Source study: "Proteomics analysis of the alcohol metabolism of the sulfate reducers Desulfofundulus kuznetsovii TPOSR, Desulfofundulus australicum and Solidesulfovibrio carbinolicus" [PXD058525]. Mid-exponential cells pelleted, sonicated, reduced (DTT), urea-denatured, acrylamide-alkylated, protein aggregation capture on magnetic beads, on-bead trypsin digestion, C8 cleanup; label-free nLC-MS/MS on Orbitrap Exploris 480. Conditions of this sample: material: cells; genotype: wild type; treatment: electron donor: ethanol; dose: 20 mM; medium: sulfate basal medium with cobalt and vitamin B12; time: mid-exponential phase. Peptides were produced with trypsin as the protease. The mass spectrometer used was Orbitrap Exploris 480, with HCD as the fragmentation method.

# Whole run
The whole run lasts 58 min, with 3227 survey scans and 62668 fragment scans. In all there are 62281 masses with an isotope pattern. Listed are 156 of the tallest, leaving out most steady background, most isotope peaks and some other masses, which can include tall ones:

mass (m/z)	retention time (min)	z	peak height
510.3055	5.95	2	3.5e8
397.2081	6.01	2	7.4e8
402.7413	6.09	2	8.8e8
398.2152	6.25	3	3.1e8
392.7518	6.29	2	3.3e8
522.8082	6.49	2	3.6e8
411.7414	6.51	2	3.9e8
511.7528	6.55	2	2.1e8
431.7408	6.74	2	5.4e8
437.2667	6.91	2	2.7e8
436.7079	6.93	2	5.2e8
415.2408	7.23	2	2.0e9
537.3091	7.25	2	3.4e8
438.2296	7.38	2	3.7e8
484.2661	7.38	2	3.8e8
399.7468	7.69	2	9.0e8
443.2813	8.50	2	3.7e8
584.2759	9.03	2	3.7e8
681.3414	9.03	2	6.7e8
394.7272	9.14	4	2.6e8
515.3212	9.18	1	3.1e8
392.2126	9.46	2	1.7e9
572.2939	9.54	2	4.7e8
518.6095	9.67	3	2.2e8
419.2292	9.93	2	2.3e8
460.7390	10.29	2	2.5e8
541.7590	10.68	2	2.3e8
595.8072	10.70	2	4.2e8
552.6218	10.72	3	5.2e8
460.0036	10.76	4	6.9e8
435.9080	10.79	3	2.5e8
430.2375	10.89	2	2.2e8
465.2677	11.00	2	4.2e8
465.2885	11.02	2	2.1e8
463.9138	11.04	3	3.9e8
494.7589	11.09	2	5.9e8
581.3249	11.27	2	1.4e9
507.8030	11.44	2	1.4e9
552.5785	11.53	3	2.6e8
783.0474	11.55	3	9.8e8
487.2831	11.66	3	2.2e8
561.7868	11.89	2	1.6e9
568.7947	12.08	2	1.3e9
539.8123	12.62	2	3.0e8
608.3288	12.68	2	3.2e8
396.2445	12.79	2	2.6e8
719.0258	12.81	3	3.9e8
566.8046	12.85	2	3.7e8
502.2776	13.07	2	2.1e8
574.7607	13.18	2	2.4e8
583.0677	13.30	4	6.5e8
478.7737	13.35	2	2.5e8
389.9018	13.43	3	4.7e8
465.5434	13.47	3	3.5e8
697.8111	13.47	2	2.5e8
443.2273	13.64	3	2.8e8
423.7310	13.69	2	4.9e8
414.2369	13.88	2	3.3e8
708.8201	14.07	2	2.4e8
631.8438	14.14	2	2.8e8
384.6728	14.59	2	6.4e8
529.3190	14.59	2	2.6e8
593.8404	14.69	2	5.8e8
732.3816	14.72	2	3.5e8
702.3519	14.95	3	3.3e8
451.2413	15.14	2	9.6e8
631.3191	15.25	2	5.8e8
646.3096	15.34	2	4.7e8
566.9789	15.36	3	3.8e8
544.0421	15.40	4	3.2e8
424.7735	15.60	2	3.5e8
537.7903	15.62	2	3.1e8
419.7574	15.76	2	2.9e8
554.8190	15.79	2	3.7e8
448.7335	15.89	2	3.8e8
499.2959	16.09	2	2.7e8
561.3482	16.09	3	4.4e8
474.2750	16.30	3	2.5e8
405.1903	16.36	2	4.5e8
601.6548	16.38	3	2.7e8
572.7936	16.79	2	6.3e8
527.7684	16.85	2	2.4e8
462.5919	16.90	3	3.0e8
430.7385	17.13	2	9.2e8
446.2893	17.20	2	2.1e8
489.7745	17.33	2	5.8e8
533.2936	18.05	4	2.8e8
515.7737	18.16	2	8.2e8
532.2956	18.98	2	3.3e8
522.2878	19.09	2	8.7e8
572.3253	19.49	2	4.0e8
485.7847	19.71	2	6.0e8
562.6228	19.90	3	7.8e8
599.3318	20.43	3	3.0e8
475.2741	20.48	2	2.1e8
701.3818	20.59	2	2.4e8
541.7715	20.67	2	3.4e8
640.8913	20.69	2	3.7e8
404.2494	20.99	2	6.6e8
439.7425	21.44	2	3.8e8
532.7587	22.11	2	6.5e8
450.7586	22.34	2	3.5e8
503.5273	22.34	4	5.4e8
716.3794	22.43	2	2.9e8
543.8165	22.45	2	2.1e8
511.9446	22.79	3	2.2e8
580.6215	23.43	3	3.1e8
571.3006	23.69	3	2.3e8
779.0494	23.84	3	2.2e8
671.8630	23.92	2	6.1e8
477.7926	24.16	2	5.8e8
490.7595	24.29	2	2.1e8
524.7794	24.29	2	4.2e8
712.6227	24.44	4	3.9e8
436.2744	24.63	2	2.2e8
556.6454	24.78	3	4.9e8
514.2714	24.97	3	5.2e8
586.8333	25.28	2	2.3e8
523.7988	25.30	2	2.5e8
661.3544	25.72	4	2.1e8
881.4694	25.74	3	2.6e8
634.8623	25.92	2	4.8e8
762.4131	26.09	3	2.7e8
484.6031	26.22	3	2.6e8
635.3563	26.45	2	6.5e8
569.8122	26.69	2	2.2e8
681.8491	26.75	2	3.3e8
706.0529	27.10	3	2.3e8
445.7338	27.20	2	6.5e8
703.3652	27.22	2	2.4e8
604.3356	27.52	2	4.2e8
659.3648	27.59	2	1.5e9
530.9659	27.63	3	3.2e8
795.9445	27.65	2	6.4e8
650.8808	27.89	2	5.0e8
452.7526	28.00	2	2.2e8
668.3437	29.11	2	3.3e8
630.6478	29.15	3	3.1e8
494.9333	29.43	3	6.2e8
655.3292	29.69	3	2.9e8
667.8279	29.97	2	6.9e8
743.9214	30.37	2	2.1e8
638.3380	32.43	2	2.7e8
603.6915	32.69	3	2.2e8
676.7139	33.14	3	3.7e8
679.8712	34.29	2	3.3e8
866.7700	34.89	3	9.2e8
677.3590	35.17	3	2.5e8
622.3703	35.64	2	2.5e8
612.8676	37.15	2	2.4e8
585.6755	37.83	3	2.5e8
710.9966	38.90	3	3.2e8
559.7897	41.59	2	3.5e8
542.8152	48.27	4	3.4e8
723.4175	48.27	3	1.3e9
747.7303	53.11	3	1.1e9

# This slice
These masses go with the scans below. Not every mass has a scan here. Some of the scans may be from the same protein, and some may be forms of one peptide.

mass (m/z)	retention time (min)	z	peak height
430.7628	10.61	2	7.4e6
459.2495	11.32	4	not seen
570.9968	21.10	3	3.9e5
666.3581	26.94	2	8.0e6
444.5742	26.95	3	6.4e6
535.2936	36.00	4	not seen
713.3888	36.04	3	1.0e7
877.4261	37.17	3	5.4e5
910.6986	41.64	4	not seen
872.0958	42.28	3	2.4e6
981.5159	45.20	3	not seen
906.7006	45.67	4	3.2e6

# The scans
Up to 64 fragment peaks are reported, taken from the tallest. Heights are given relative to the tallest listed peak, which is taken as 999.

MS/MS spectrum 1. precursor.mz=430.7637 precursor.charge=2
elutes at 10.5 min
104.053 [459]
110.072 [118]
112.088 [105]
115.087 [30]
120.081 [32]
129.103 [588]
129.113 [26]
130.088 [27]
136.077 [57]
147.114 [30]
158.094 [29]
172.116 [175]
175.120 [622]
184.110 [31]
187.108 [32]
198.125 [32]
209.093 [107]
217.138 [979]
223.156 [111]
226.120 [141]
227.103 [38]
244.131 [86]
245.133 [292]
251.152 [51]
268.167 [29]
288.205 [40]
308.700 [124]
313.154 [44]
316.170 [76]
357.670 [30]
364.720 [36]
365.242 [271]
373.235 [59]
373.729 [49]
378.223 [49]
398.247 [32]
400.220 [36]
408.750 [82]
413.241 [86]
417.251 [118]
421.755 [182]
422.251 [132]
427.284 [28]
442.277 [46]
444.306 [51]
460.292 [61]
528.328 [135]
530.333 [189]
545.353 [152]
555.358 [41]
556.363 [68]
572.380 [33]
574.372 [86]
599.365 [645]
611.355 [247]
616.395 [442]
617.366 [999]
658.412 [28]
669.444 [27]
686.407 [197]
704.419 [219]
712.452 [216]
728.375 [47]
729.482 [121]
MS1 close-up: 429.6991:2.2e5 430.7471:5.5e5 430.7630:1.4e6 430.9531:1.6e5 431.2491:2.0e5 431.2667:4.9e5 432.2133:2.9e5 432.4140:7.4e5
Best candidate: MLATLRR - 80%
From: Rubrerythrin (C3Y92_00590, A0A4P6HGD8, Solidesulfovibrio carbinolicus), if the peptide is right
Fragment assignments:
mz,ion
217.138,a2
599.365,y5-NH3
175.120,y1
104.053,immonium M
616.395,y5
245.133,b2
365.242,y6^2+
712.452,y6-NH3
686.407,b6
421.755,p-H2O^2+
545.353,y4
528.328,y4-NH3
422.251,p-NH3^2+
308.700,y5^2+
729.482,y6
112.088,immonium R-NH3
316.170,b3
444.306,y3
442.277,ATLR internal
158.094,y1-NH3
658.412,a6
427.284,y3-NH3
129.113,immonium R

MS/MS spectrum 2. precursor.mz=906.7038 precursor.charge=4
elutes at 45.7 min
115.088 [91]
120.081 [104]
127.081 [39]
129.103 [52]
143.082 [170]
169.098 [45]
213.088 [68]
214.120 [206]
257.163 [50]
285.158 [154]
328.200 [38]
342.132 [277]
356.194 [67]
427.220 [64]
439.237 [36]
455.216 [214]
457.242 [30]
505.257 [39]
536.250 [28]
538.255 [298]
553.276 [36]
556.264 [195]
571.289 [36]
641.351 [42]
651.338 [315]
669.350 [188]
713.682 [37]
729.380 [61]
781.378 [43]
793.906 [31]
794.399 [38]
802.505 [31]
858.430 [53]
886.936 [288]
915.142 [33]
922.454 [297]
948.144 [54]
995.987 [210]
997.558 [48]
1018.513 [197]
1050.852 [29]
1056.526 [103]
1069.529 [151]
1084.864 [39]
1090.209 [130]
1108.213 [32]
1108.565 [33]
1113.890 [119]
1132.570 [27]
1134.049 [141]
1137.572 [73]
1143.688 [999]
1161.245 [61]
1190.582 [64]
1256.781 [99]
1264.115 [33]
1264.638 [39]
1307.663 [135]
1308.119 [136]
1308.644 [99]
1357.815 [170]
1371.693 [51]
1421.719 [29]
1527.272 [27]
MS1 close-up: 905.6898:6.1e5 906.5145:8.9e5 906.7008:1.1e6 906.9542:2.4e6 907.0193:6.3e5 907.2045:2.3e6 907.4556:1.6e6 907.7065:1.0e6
Best candidate: AAAAATNPDVKSFLEFFAGEEARHQAIFEAMAGR - 99%
From: Rubrerythrin (C3Y92_00590, A0A4P6HGD8, Solidesulfovibrio carbinolicus)
Fragment assignments:
mz,ion
922.454,y17^2+
886.936,y16^2+
995.987,y18^2+
214.120,b3
1018.513,y27^3+
143.082,b2
285.158,b4
1069.529,y19^2+
1134.049,y20^2+
1307.663,y23^2+
1090.209,y29^3+
1113.890,y30^3+
120.081,immonium F
1056.526,y28^3+
115.088,a2
1137.572,y31^3+
213.088,PD internal
356.194,b5
1190.582,y21^2+
729.380,y13^2+
1161.245,y32^3+
858.430,y15^2+
1371.693,y24^2+
257.163,a4
781.378,y7
505.257,y5
328.200,a5
571.289,b7
439.237,b6-H2O
553.276,b7-H2O
1264.115,y22^2+
793.906,y14^2+
457.242,b6
1527.272,y27^2+

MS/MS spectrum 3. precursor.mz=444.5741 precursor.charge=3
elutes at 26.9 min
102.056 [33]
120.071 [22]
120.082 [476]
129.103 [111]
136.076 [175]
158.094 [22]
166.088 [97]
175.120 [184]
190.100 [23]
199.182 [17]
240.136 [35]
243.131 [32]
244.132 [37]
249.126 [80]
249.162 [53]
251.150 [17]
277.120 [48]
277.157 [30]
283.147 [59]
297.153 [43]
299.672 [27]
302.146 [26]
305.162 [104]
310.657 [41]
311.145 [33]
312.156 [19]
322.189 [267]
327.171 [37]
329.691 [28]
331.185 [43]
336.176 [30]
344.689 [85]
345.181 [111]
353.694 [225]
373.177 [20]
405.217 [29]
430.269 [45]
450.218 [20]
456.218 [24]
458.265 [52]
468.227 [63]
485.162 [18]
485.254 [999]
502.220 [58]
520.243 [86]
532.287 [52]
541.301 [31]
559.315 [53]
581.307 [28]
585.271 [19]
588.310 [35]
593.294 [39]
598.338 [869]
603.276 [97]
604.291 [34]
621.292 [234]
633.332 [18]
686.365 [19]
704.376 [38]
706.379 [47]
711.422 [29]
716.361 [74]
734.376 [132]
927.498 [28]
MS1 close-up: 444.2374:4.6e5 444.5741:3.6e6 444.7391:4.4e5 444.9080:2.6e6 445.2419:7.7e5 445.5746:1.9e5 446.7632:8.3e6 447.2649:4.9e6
Best candidate: FEKDTILYFR - 99%
From: Rubrerythrin (C3Y92_00590, A0A4P6HGD8, Solidesulfovibrio carbinolicus)
Fragment assignments:
mz,ion
485.254,y3
598.338,y4
120.082,immonium F
322.189,y2
621.292,b5
175.120,y1
136.076,immonium Y
734.376,b6
345.181,KDT internal
305.162,y2-NH3
603.276,b5-H2O
520.243,b4
249.126,a2
716.361,b6-H2O
468.227,y3-NH3
249.162,LY-CO internal
458.265,KDTI internal
277.120,b2
706.379,a6
593.294,a5
244.132,KD internal
102.056,immonium E
243.131,y3^2+
277.157,LY internal
405.217,b3
711.422,y5
581.307,y4-NH3
927.498,y7
299.672,y4^2+
302.146,b5-H2O^2+
158.094,y1-NH3

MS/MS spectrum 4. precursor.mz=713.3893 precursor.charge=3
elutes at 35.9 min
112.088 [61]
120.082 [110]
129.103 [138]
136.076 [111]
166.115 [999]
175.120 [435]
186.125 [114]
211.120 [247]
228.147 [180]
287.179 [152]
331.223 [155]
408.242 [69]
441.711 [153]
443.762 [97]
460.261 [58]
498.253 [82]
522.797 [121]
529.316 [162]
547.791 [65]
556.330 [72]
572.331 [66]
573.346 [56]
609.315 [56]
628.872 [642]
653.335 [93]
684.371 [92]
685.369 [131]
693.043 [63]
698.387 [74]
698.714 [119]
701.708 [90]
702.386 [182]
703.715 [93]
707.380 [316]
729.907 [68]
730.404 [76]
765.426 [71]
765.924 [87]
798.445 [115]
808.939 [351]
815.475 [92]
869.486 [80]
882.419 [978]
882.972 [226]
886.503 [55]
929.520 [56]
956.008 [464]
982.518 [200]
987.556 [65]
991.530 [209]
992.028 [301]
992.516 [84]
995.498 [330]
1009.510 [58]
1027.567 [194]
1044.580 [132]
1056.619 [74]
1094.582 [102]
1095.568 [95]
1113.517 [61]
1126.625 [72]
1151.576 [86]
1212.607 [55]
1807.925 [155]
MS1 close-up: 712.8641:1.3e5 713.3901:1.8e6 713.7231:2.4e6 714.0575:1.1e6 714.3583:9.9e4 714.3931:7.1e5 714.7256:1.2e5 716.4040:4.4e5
Best candidate: ARFFSASDIVGTAIEIERR - 99%
From: Rubrerythrin (C3Y92_00590, A0A4P6HGD8, Solidesulfovibrio carbinolicus)
Fragment assignments:
mz,ion
166.115,y2^2+
882.419,b8
628.872,y11^2+
956.008,y17^2+
175.120,y1
808.939,y15^2+
995.498,b9
707.380,p-H2O^3+
211.120,b2-NH3
982.518,b18^2+
1027.567,y9-NH3
702.386,y5
228.147,b2
331.223,y2
1807.925,b17
441.711,b8^2+
287.179,y4^2+
1044.580,y9
685.369,y5-NH3
522.797,y9^2+
798.445,y6-NH3
120.082,immonium F
1094.582,b10
443.762,y7^2+
653.335,b13-H2O^2+
815.475,y6
684.371,y5-H2O
765.924,y14^2+ isotope
1151.576,b11
498.253,b9^2+
869.486,y7-NH3
730.404,y13^2+ isotope
556.330,y4-NH3
1126.625,y10-NH3
765.426,y14^2+
408.242,y6^2+
729.907,y13^2+
572.331,y10^2+
987.556,y8
547.791,b10^2+
112.088,immonium R-NH3
460.261,y3
609.315,b5
573.346,y4
886.503,y7

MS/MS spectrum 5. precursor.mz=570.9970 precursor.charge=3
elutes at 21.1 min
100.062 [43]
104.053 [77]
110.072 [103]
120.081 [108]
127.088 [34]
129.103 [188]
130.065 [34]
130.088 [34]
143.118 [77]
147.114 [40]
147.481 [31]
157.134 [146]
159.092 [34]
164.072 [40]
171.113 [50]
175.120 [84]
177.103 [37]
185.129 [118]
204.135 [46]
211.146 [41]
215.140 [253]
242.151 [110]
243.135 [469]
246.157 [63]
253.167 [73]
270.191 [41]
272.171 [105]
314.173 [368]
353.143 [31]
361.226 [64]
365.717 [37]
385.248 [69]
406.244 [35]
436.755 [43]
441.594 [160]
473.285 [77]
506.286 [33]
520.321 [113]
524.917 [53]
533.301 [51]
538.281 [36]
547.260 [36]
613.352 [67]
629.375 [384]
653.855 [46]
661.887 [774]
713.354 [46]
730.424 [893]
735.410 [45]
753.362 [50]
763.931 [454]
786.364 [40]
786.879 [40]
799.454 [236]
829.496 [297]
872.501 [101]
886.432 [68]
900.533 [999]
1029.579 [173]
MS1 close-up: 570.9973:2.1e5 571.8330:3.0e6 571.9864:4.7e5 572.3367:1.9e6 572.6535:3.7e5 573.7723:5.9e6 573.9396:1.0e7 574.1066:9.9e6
Best candidate: LAGFPADKVRPLAEAR - 99%
From: [Fe-S]-binding protein (C3Y92_16580, A0A4P6HRC8, Solidesulfovibrio carbinolicus)
Fragment assignments:
mz,ion
661.887,y12^2+
763.931,y14^2+
799.454,y15^2+
157.134,a2
185.129,b2
520.321,y9^2+
242.151,b3
120.081,immonium F
175.120,y1
613.352,y11^2+
246.157,y2
533.301,y15^3+
735.410,y13^2+
Probably mixed in: IEAVTGVNALR/2 at m/z 571.83, with b2 243.135, b3 314.173, y4 473.285, y6 629.375, y7 730.424, y8 829.496, y9 900.533, y10 1029.579

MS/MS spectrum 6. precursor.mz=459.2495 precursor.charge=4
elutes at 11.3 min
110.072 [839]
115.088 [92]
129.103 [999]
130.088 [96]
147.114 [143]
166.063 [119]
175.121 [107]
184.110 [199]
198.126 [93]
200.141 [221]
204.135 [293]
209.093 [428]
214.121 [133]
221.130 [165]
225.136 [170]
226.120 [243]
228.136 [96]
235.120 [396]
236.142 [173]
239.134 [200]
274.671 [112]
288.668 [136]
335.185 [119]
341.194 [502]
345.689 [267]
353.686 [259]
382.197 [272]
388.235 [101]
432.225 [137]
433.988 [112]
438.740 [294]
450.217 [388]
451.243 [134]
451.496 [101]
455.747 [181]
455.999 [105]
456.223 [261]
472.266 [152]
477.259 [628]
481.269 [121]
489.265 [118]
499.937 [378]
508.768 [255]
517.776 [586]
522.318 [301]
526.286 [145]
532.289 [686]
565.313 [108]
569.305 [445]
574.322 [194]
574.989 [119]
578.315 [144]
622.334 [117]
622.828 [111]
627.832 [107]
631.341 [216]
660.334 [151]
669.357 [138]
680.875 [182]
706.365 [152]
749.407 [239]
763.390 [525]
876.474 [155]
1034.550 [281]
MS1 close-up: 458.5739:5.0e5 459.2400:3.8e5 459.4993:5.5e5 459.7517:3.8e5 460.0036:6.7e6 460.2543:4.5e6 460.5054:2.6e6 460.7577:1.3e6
Best candidate: GRNVYSKAAAAATNPDVK picked at isotope +1 - 45%
From: Rubrerythrin (C3Y92_00590, A0A4P6HGD8, Solidesulfovibrio carbinolicus), if the peptide is right
Fragment assignments:
mz,ion
129.103,y1-H2O
438.740,b8^2+
631.341,b13^2+
876.474,b8
147.114,y1
214.121,b4^2+
622.334,y13^2+
622.828,b13-NH3^2+
130.088,y1-NH3

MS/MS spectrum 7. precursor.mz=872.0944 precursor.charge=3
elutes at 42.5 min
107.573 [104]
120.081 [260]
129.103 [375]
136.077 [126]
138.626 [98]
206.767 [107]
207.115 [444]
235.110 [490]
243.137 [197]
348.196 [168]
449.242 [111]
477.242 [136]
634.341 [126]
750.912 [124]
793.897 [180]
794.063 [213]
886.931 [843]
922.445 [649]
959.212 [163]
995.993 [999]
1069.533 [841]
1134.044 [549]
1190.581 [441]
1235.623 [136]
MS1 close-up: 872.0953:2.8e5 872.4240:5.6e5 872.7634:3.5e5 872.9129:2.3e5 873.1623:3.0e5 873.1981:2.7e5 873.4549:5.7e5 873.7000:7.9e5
Compared with scan 2, the neutral mass is about 1009.52 Da lighter. The peaks in common include scan 2's y14^2+, y16^2+, y17^2+, y18^2+, y19^2+, y20^2+ and y21^2+.
Best candidate: SFLEFFAGEEARHQAIFEAMAGR - 90%
From: Rubrerythrin (C3Y92_00590, A0A4P6HGD8, Solidesulfovibrio carbinolicus)
Fragment assignments:
mz,ion
995.993,y18^2+
886.931,y16^2+
1069.533,y19^2+
922.445,y17^2+
1134.044,y20^2+
235.110,b2
207.115,a2
1190.581,y21^2+
120.081,immonium F
794.063,y21^3+
243.137,LE internal
793.897,y14^2+
348.196,b3
477.242,b4
449.242,a4

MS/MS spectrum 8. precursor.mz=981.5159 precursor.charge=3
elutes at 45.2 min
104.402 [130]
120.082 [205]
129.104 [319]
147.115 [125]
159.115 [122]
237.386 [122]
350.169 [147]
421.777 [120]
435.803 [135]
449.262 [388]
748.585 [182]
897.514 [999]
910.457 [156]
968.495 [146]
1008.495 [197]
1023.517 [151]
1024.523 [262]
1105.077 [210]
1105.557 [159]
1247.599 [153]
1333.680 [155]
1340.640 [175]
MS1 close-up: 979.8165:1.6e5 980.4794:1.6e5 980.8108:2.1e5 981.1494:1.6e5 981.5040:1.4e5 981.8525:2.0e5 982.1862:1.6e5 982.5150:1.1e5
Best candidate: FEKDTILYFREMMDLLPPAESGIVK - 60%
From: Rubrerythrin (C3Y92_00590, A0A4P6HGD8, Solidesulfovibrio carbinolicus), if the peptide is right
Fragment assignments:
mz,ion
897.514,y9
449.262,y9^2+
129.104,y1-H2O
1105.077,y19^2+
120.082,immonium F
1340.640,b23-NH3^2+
1023.517,b16^2+
147.115,y1

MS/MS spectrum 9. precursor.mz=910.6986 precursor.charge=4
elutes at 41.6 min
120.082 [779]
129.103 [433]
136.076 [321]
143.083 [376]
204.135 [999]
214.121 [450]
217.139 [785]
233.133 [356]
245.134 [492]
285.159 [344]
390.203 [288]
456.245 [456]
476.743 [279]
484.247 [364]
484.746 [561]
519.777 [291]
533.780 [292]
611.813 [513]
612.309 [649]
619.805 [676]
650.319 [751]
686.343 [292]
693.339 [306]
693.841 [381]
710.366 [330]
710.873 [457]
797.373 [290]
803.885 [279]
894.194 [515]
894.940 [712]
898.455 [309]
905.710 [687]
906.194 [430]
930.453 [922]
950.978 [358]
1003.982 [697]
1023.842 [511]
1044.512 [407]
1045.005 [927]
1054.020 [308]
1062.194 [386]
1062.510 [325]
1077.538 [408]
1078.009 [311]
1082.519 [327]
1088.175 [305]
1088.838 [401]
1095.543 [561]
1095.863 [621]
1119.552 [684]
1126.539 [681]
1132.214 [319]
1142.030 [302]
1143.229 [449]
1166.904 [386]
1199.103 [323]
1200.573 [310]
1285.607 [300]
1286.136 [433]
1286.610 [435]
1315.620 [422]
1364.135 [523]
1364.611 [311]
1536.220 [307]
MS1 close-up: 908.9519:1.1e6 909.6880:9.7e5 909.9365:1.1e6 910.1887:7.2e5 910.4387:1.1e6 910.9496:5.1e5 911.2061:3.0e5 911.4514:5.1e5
Relative to scan 2, the neutral mass is about 15.98 Da heavier. Recurring here: that scan's b2, b3 and b4. Moved by the same mass, divided by the ion's charge: that scan's y7 to 797.373, y16^2+ to 894.940, y17^2+ to 930.453, y18^2+ to 1003.982, y27^3+ to 1023.842.
Best candidate: AAAAATNPDVKSFLEFFAGEEARHQAIFEAM[Oxidation]AGR - 90%
From: Rubrerythrin (C3Y92_00590, A0A4P6HGD8, Solidesulfovibrio carbinolicus)
Fragment assignments:
mz,ion
930.453,y17^2+
120.082,immonium F
894.940,y16^2+
1003.982,y18^2+
1119.552,b22^2+
1095.543,y29^3+
1023.842,y27^3+
214.121,b3
906.194,p-H2O^4+
693.841,y12-NH3^2+ isotope
143.083,b2
285.159,b4
898.455,y17-CH4SO^2+
693.339,y12-NH3^2+
797.373,y7
390.203,FLE internal

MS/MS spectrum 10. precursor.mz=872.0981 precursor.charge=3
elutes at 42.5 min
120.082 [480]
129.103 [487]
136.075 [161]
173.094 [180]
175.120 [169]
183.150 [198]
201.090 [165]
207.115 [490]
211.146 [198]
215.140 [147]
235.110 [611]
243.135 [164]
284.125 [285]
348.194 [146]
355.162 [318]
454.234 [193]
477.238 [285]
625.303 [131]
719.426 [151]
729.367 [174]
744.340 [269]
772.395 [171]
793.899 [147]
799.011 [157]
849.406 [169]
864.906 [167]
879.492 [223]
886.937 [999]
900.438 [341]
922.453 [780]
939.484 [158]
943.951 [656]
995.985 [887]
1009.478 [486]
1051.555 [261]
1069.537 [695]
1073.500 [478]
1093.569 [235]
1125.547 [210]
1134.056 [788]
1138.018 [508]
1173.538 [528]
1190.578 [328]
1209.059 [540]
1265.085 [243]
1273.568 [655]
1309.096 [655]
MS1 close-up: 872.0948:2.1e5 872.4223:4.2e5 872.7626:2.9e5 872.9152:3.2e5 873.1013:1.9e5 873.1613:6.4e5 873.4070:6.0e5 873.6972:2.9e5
The same precursor as scan 7 and at about the same time. Recurring here: scan 7's b4, y14^2+, y16^2+, y17^2+, y18^2+, y19^2+, y20^2+ and y21^2+.
Best candidate: SFLEFFAGEEARHQAIFEAMAGR - 90%
From: Rubrerythrin (C3Y92_00590, A0A4P6HGD8, Solidesulfovibrio carbinolicus)
Fragment assignments:
mz,ion
886.937,y16^2+
995.985,y18^2+
1134.056,y20^2+
922.453,y17^2+
1069.537,y19^2+
235.110,b2
207.115,a2
120.082,immonium F
1190.578,y21^2+
477.238,b4
1093.569,y10
1125.547,y20-NH3^2+
173.094,EA-CO internal
729.367,y13^2+
175.120,y1
849.406,y15-H2O^2+
201.090,EA internal
243.135,LE internal
793.899,y14^2+
215.140,LE-CO internal
348.194,b3

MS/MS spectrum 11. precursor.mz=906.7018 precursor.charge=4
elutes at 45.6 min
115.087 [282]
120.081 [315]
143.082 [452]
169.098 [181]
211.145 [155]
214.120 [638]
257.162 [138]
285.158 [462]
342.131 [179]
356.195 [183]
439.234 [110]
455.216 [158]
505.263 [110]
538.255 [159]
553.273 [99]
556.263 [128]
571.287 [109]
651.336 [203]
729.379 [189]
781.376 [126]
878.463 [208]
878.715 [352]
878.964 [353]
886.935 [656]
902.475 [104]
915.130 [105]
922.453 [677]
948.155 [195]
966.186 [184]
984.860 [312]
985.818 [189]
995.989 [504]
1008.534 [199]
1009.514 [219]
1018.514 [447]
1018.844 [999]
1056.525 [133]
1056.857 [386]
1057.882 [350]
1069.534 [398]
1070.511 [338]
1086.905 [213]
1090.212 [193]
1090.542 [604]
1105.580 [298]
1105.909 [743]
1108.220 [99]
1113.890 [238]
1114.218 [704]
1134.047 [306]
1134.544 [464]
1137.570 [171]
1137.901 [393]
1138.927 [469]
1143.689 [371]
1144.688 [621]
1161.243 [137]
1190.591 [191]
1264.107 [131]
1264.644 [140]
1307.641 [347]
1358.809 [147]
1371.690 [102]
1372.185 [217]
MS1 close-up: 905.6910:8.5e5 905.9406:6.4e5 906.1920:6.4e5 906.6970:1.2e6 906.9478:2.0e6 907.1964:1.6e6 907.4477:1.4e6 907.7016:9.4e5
The same precursor as scan 2 and at about the same time. The peaks in common include that scan's y23^2+, y24^2+, y27^3+, y28^3+, y29^3+, y30^3+, y31^3+ and y32^3+.
Best candidate: AAAAATNPDVKSFLEFFAGEEARHQAIFEAMAGR - 99%
From: Rubrerythrin (C3Y92_00590, A0A4P6HGD8, Solidesulfovibrio carbinolicus)
Fragment assignments:
mz,ion
1018.844,y27^3+ isotope
1114.218,y30^3+ isotope
922.453,y17^2+
886.935,y16^2+
214.120,b3
1090.542,y29^3+ isotope
995.989,y18^2+
1134.544,y20^2+ isotope
285.158,b4
143.082,b2
1018.514,y27^3+
1069.534,y19^2+
1137.901,y31^3+ isotope
1056.857,y28^3+ isotope
1307.641,y23^2+
120.081,immonium F
1134.047,y20^2+
115.087,a2
1113.890,y30^3+
1372.185,y24^2+ isotope
1090.212,y29^3+
1190.591,y21^2+
729.379,y13^2+
356.195,b5
1137.570,y31^3+
257.162,a4
1161.243,y32^3+
1056.525,y28^3+
1264.107,y22^2+
781.376,y7
439.234,b6-H2O
505.263,y5
571.287,b7
1371.690,y24^2+
553.273,b7-H2O

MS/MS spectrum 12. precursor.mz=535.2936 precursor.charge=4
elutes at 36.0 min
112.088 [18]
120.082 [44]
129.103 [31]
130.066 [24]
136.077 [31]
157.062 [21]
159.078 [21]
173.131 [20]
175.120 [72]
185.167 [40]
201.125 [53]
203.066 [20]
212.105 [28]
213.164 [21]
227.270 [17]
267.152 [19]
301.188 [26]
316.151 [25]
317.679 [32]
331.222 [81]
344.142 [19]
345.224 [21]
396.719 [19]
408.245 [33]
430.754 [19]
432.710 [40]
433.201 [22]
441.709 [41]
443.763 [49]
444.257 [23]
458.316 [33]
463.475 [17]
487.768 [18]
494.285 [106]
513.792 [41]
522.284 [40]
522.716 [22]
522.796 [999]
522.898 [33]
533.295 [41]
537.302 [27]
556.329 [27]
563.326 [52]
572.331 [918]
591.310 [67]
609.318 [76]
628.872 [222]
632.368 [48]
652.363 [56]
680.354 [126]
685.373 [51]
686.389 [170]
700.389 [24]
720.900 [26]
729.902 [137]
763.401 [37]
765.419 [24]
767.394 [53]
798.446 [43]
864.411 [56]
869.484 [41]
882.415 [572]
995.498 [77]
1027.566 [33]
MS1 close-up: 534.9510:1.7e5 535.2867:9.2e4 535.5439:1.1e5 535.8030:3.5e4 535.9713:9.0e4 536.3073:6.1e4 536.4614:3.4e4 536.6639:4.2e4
The same neutral mass as scan 4, at another charge and at about the same time. The peaks in common include scan 4's y2, y6^2+, y7^2+, y9^2+, y10^2+, y11^2+, y13^2+ and y14^2+.
Best candidate: ARFFSASDIVGTAIEIERR - 99%
From: Rubrerythrin (C3Y92_00590, A0A4P6HGD8, Solidesulfovibrio carbinolicus)
Fragment assignments:
mz,ion
522.796,y9^2+
572.331,y10^2+
882.415,b8
628.872,y11^2+
686.389,y12^2+
729.902,y13^2+
680.354,b6
494.285,y8^2+
331.222,y2
995.498,b9
609.318,b5
175.120,y1
591.310,b5-H2O
864.411,b8-H2O
652.363,a6
767.394,b7
563.326,y10-H2O^2+
685.373,y5-NH3
443.763,y7^2+
120.082,immonium F
798.446,y6-NH3
441.709,b8^2+
869.484,y7-NH3
513.792,y9-H2O^2+
522.284,b4
432.710,b8-H2O^2+
1027.566,y9-NH3
408.245,y6^2+
556.329,y4-NH3
720.900,y13-H2O^2+
316.151,SDI internal
765.419,y14^2+
433.201,b8-NH3^2+
159.078,SA internal
203.066,SD internal
112.088,immonium R-NH3

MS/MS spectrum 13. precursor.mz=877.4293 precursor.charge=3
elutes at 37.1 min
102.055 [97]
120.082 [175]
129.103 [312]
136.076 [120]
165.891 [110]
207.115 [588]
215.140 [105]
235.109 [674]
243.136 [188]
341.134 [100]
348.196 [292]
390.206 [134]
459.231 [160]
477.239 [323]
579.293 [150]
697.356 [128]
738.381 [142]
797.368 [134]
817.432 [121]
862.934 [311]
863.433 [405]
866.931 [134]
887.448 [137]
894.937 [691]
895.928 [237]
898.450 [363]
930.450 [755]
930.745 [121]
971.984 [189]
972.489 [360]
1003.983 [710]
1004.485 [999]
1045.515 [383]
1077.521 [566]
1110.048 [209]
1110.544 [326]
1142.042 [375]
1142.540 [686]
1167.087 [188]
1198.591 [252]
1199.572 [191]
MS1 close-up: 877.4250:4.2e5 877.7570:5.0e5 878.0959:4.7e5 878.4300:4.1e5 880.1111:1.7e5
Against scan 10, the neutral mass is about 15.99 Da heavier. The peaks in common include that scan's b2, b3 and b4. Shifted by that mass, divided by the ion's charge: scan 10's y16^2+ to 894.937, y17^2+ to 930.450, y18^2+ to 1003.983, y19^2+ to 1077.521, y20^2+ to 1142.042.
Best candidate: SFLEFFAGEEARHQAIFEAM[Oxidation]AGR - 90%
From: Rubrerythrin (C3Y92_00590, A0A4P6HGD8, Solidesulfovibrio carbinolicus)
Fragment assignments:
mz,ion
1004.485,y18^2+ isotope
930.450,y17^2+
1003.983,y18^2+
894.937,y16^2+
1142.540,y20^2+ isotope
235.109,b2
207.115,a2
1077.521,y19^2+
863.433,y16-CH4SO^2+ isotope
1045.515,y19-CH4SO^2+
1142.042,y20^2+
898.450,y17-CH4SO^2+
972.489,y18-CH4SO^2+ isotope
1110.544,y20-CH4SO^2+ isotope
477.239,b4
862.934,y16-CH4SO^2+
348.196,b3
1198.591,y21^2+
1110.048,y20-CH4SO^2+
971.984,y18-CH4SO^2+
243.136,LE internal
120.082,immonium F
459.231,b4-H2O
797.368,y7
390.206,FLE internal
215.140,LE-CO internal
102.055,immonium E

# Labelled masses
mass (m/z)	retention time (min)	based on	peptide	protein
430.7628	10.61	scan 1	MLATLRR (uncertain)	Rubrerythrin (A0A4P6HGD8), if the peptide is right
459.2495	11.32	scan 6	GRNVYSKAAAAATNPDVK picked at isotope +1 (only a guess)	Rubrerythrin (A0A4P6HGD8), if the peptide is right
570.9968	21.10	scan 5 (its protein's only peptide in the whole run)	LAGFPADKVRPLAEAR	[Fe-S]-binding protein (A0A4P6HRC8) (rests on one peptide)
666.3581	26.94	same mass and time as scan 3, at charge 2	FEKDTILYFR	Rubrerythrin (A0A4P6HGD8)
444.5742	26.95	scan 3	FEKDTILYFR	Rubrerythrin (A0A4P6HGD8)
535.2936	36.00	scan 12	ARFFSASDIVGTAIEIERR	Rubrerythrin (A0A4P6HGD8)
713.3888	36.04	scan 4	ARFFSASDIVGTAIEIERR	Rubrerythrin (A0A4P6HGD8)
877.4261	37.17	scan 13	SFLEFFAGEEARHQAIFEAM[Oxidation]AGR	Rubrerythrin (A0A4P6HGD8)
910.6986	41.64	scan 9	AAAAATNPDVKSFLEFFAGEEARHQAIFEAM[Oxidation]AGR	Rubrerythrin (A0A4P6HGD8)
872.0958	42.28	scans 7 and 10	SFLEFFAGEEARHQAIFEAMAGR	Rubrerythrin (A0A4P6HGD8)
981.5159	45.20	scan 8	FEKDTILYFREMMDLLPPAESGIVK (uncertain)	Rubrerythrin (A0A4P6HGD8), if the peptide is right
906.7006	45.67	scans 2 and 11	AAAAATNPDVKSFLEFFAGEEARHQAIFEAMAGR	Rubrerythrin (A0A4P6HGD8)

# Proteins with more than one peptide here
- Scans 2, 3, 4, 7, 9, 10, 11, 12 and 13: 4 peptides of Rubrerythrin (C3Y92_00590, A0A4P6HGD8, Solidesulfovibrio carbinolicus). These scans cover residues 2-20, 28-61 and 115-124 of its 163 residues. Scans 1, 6 and 8 may belong here too.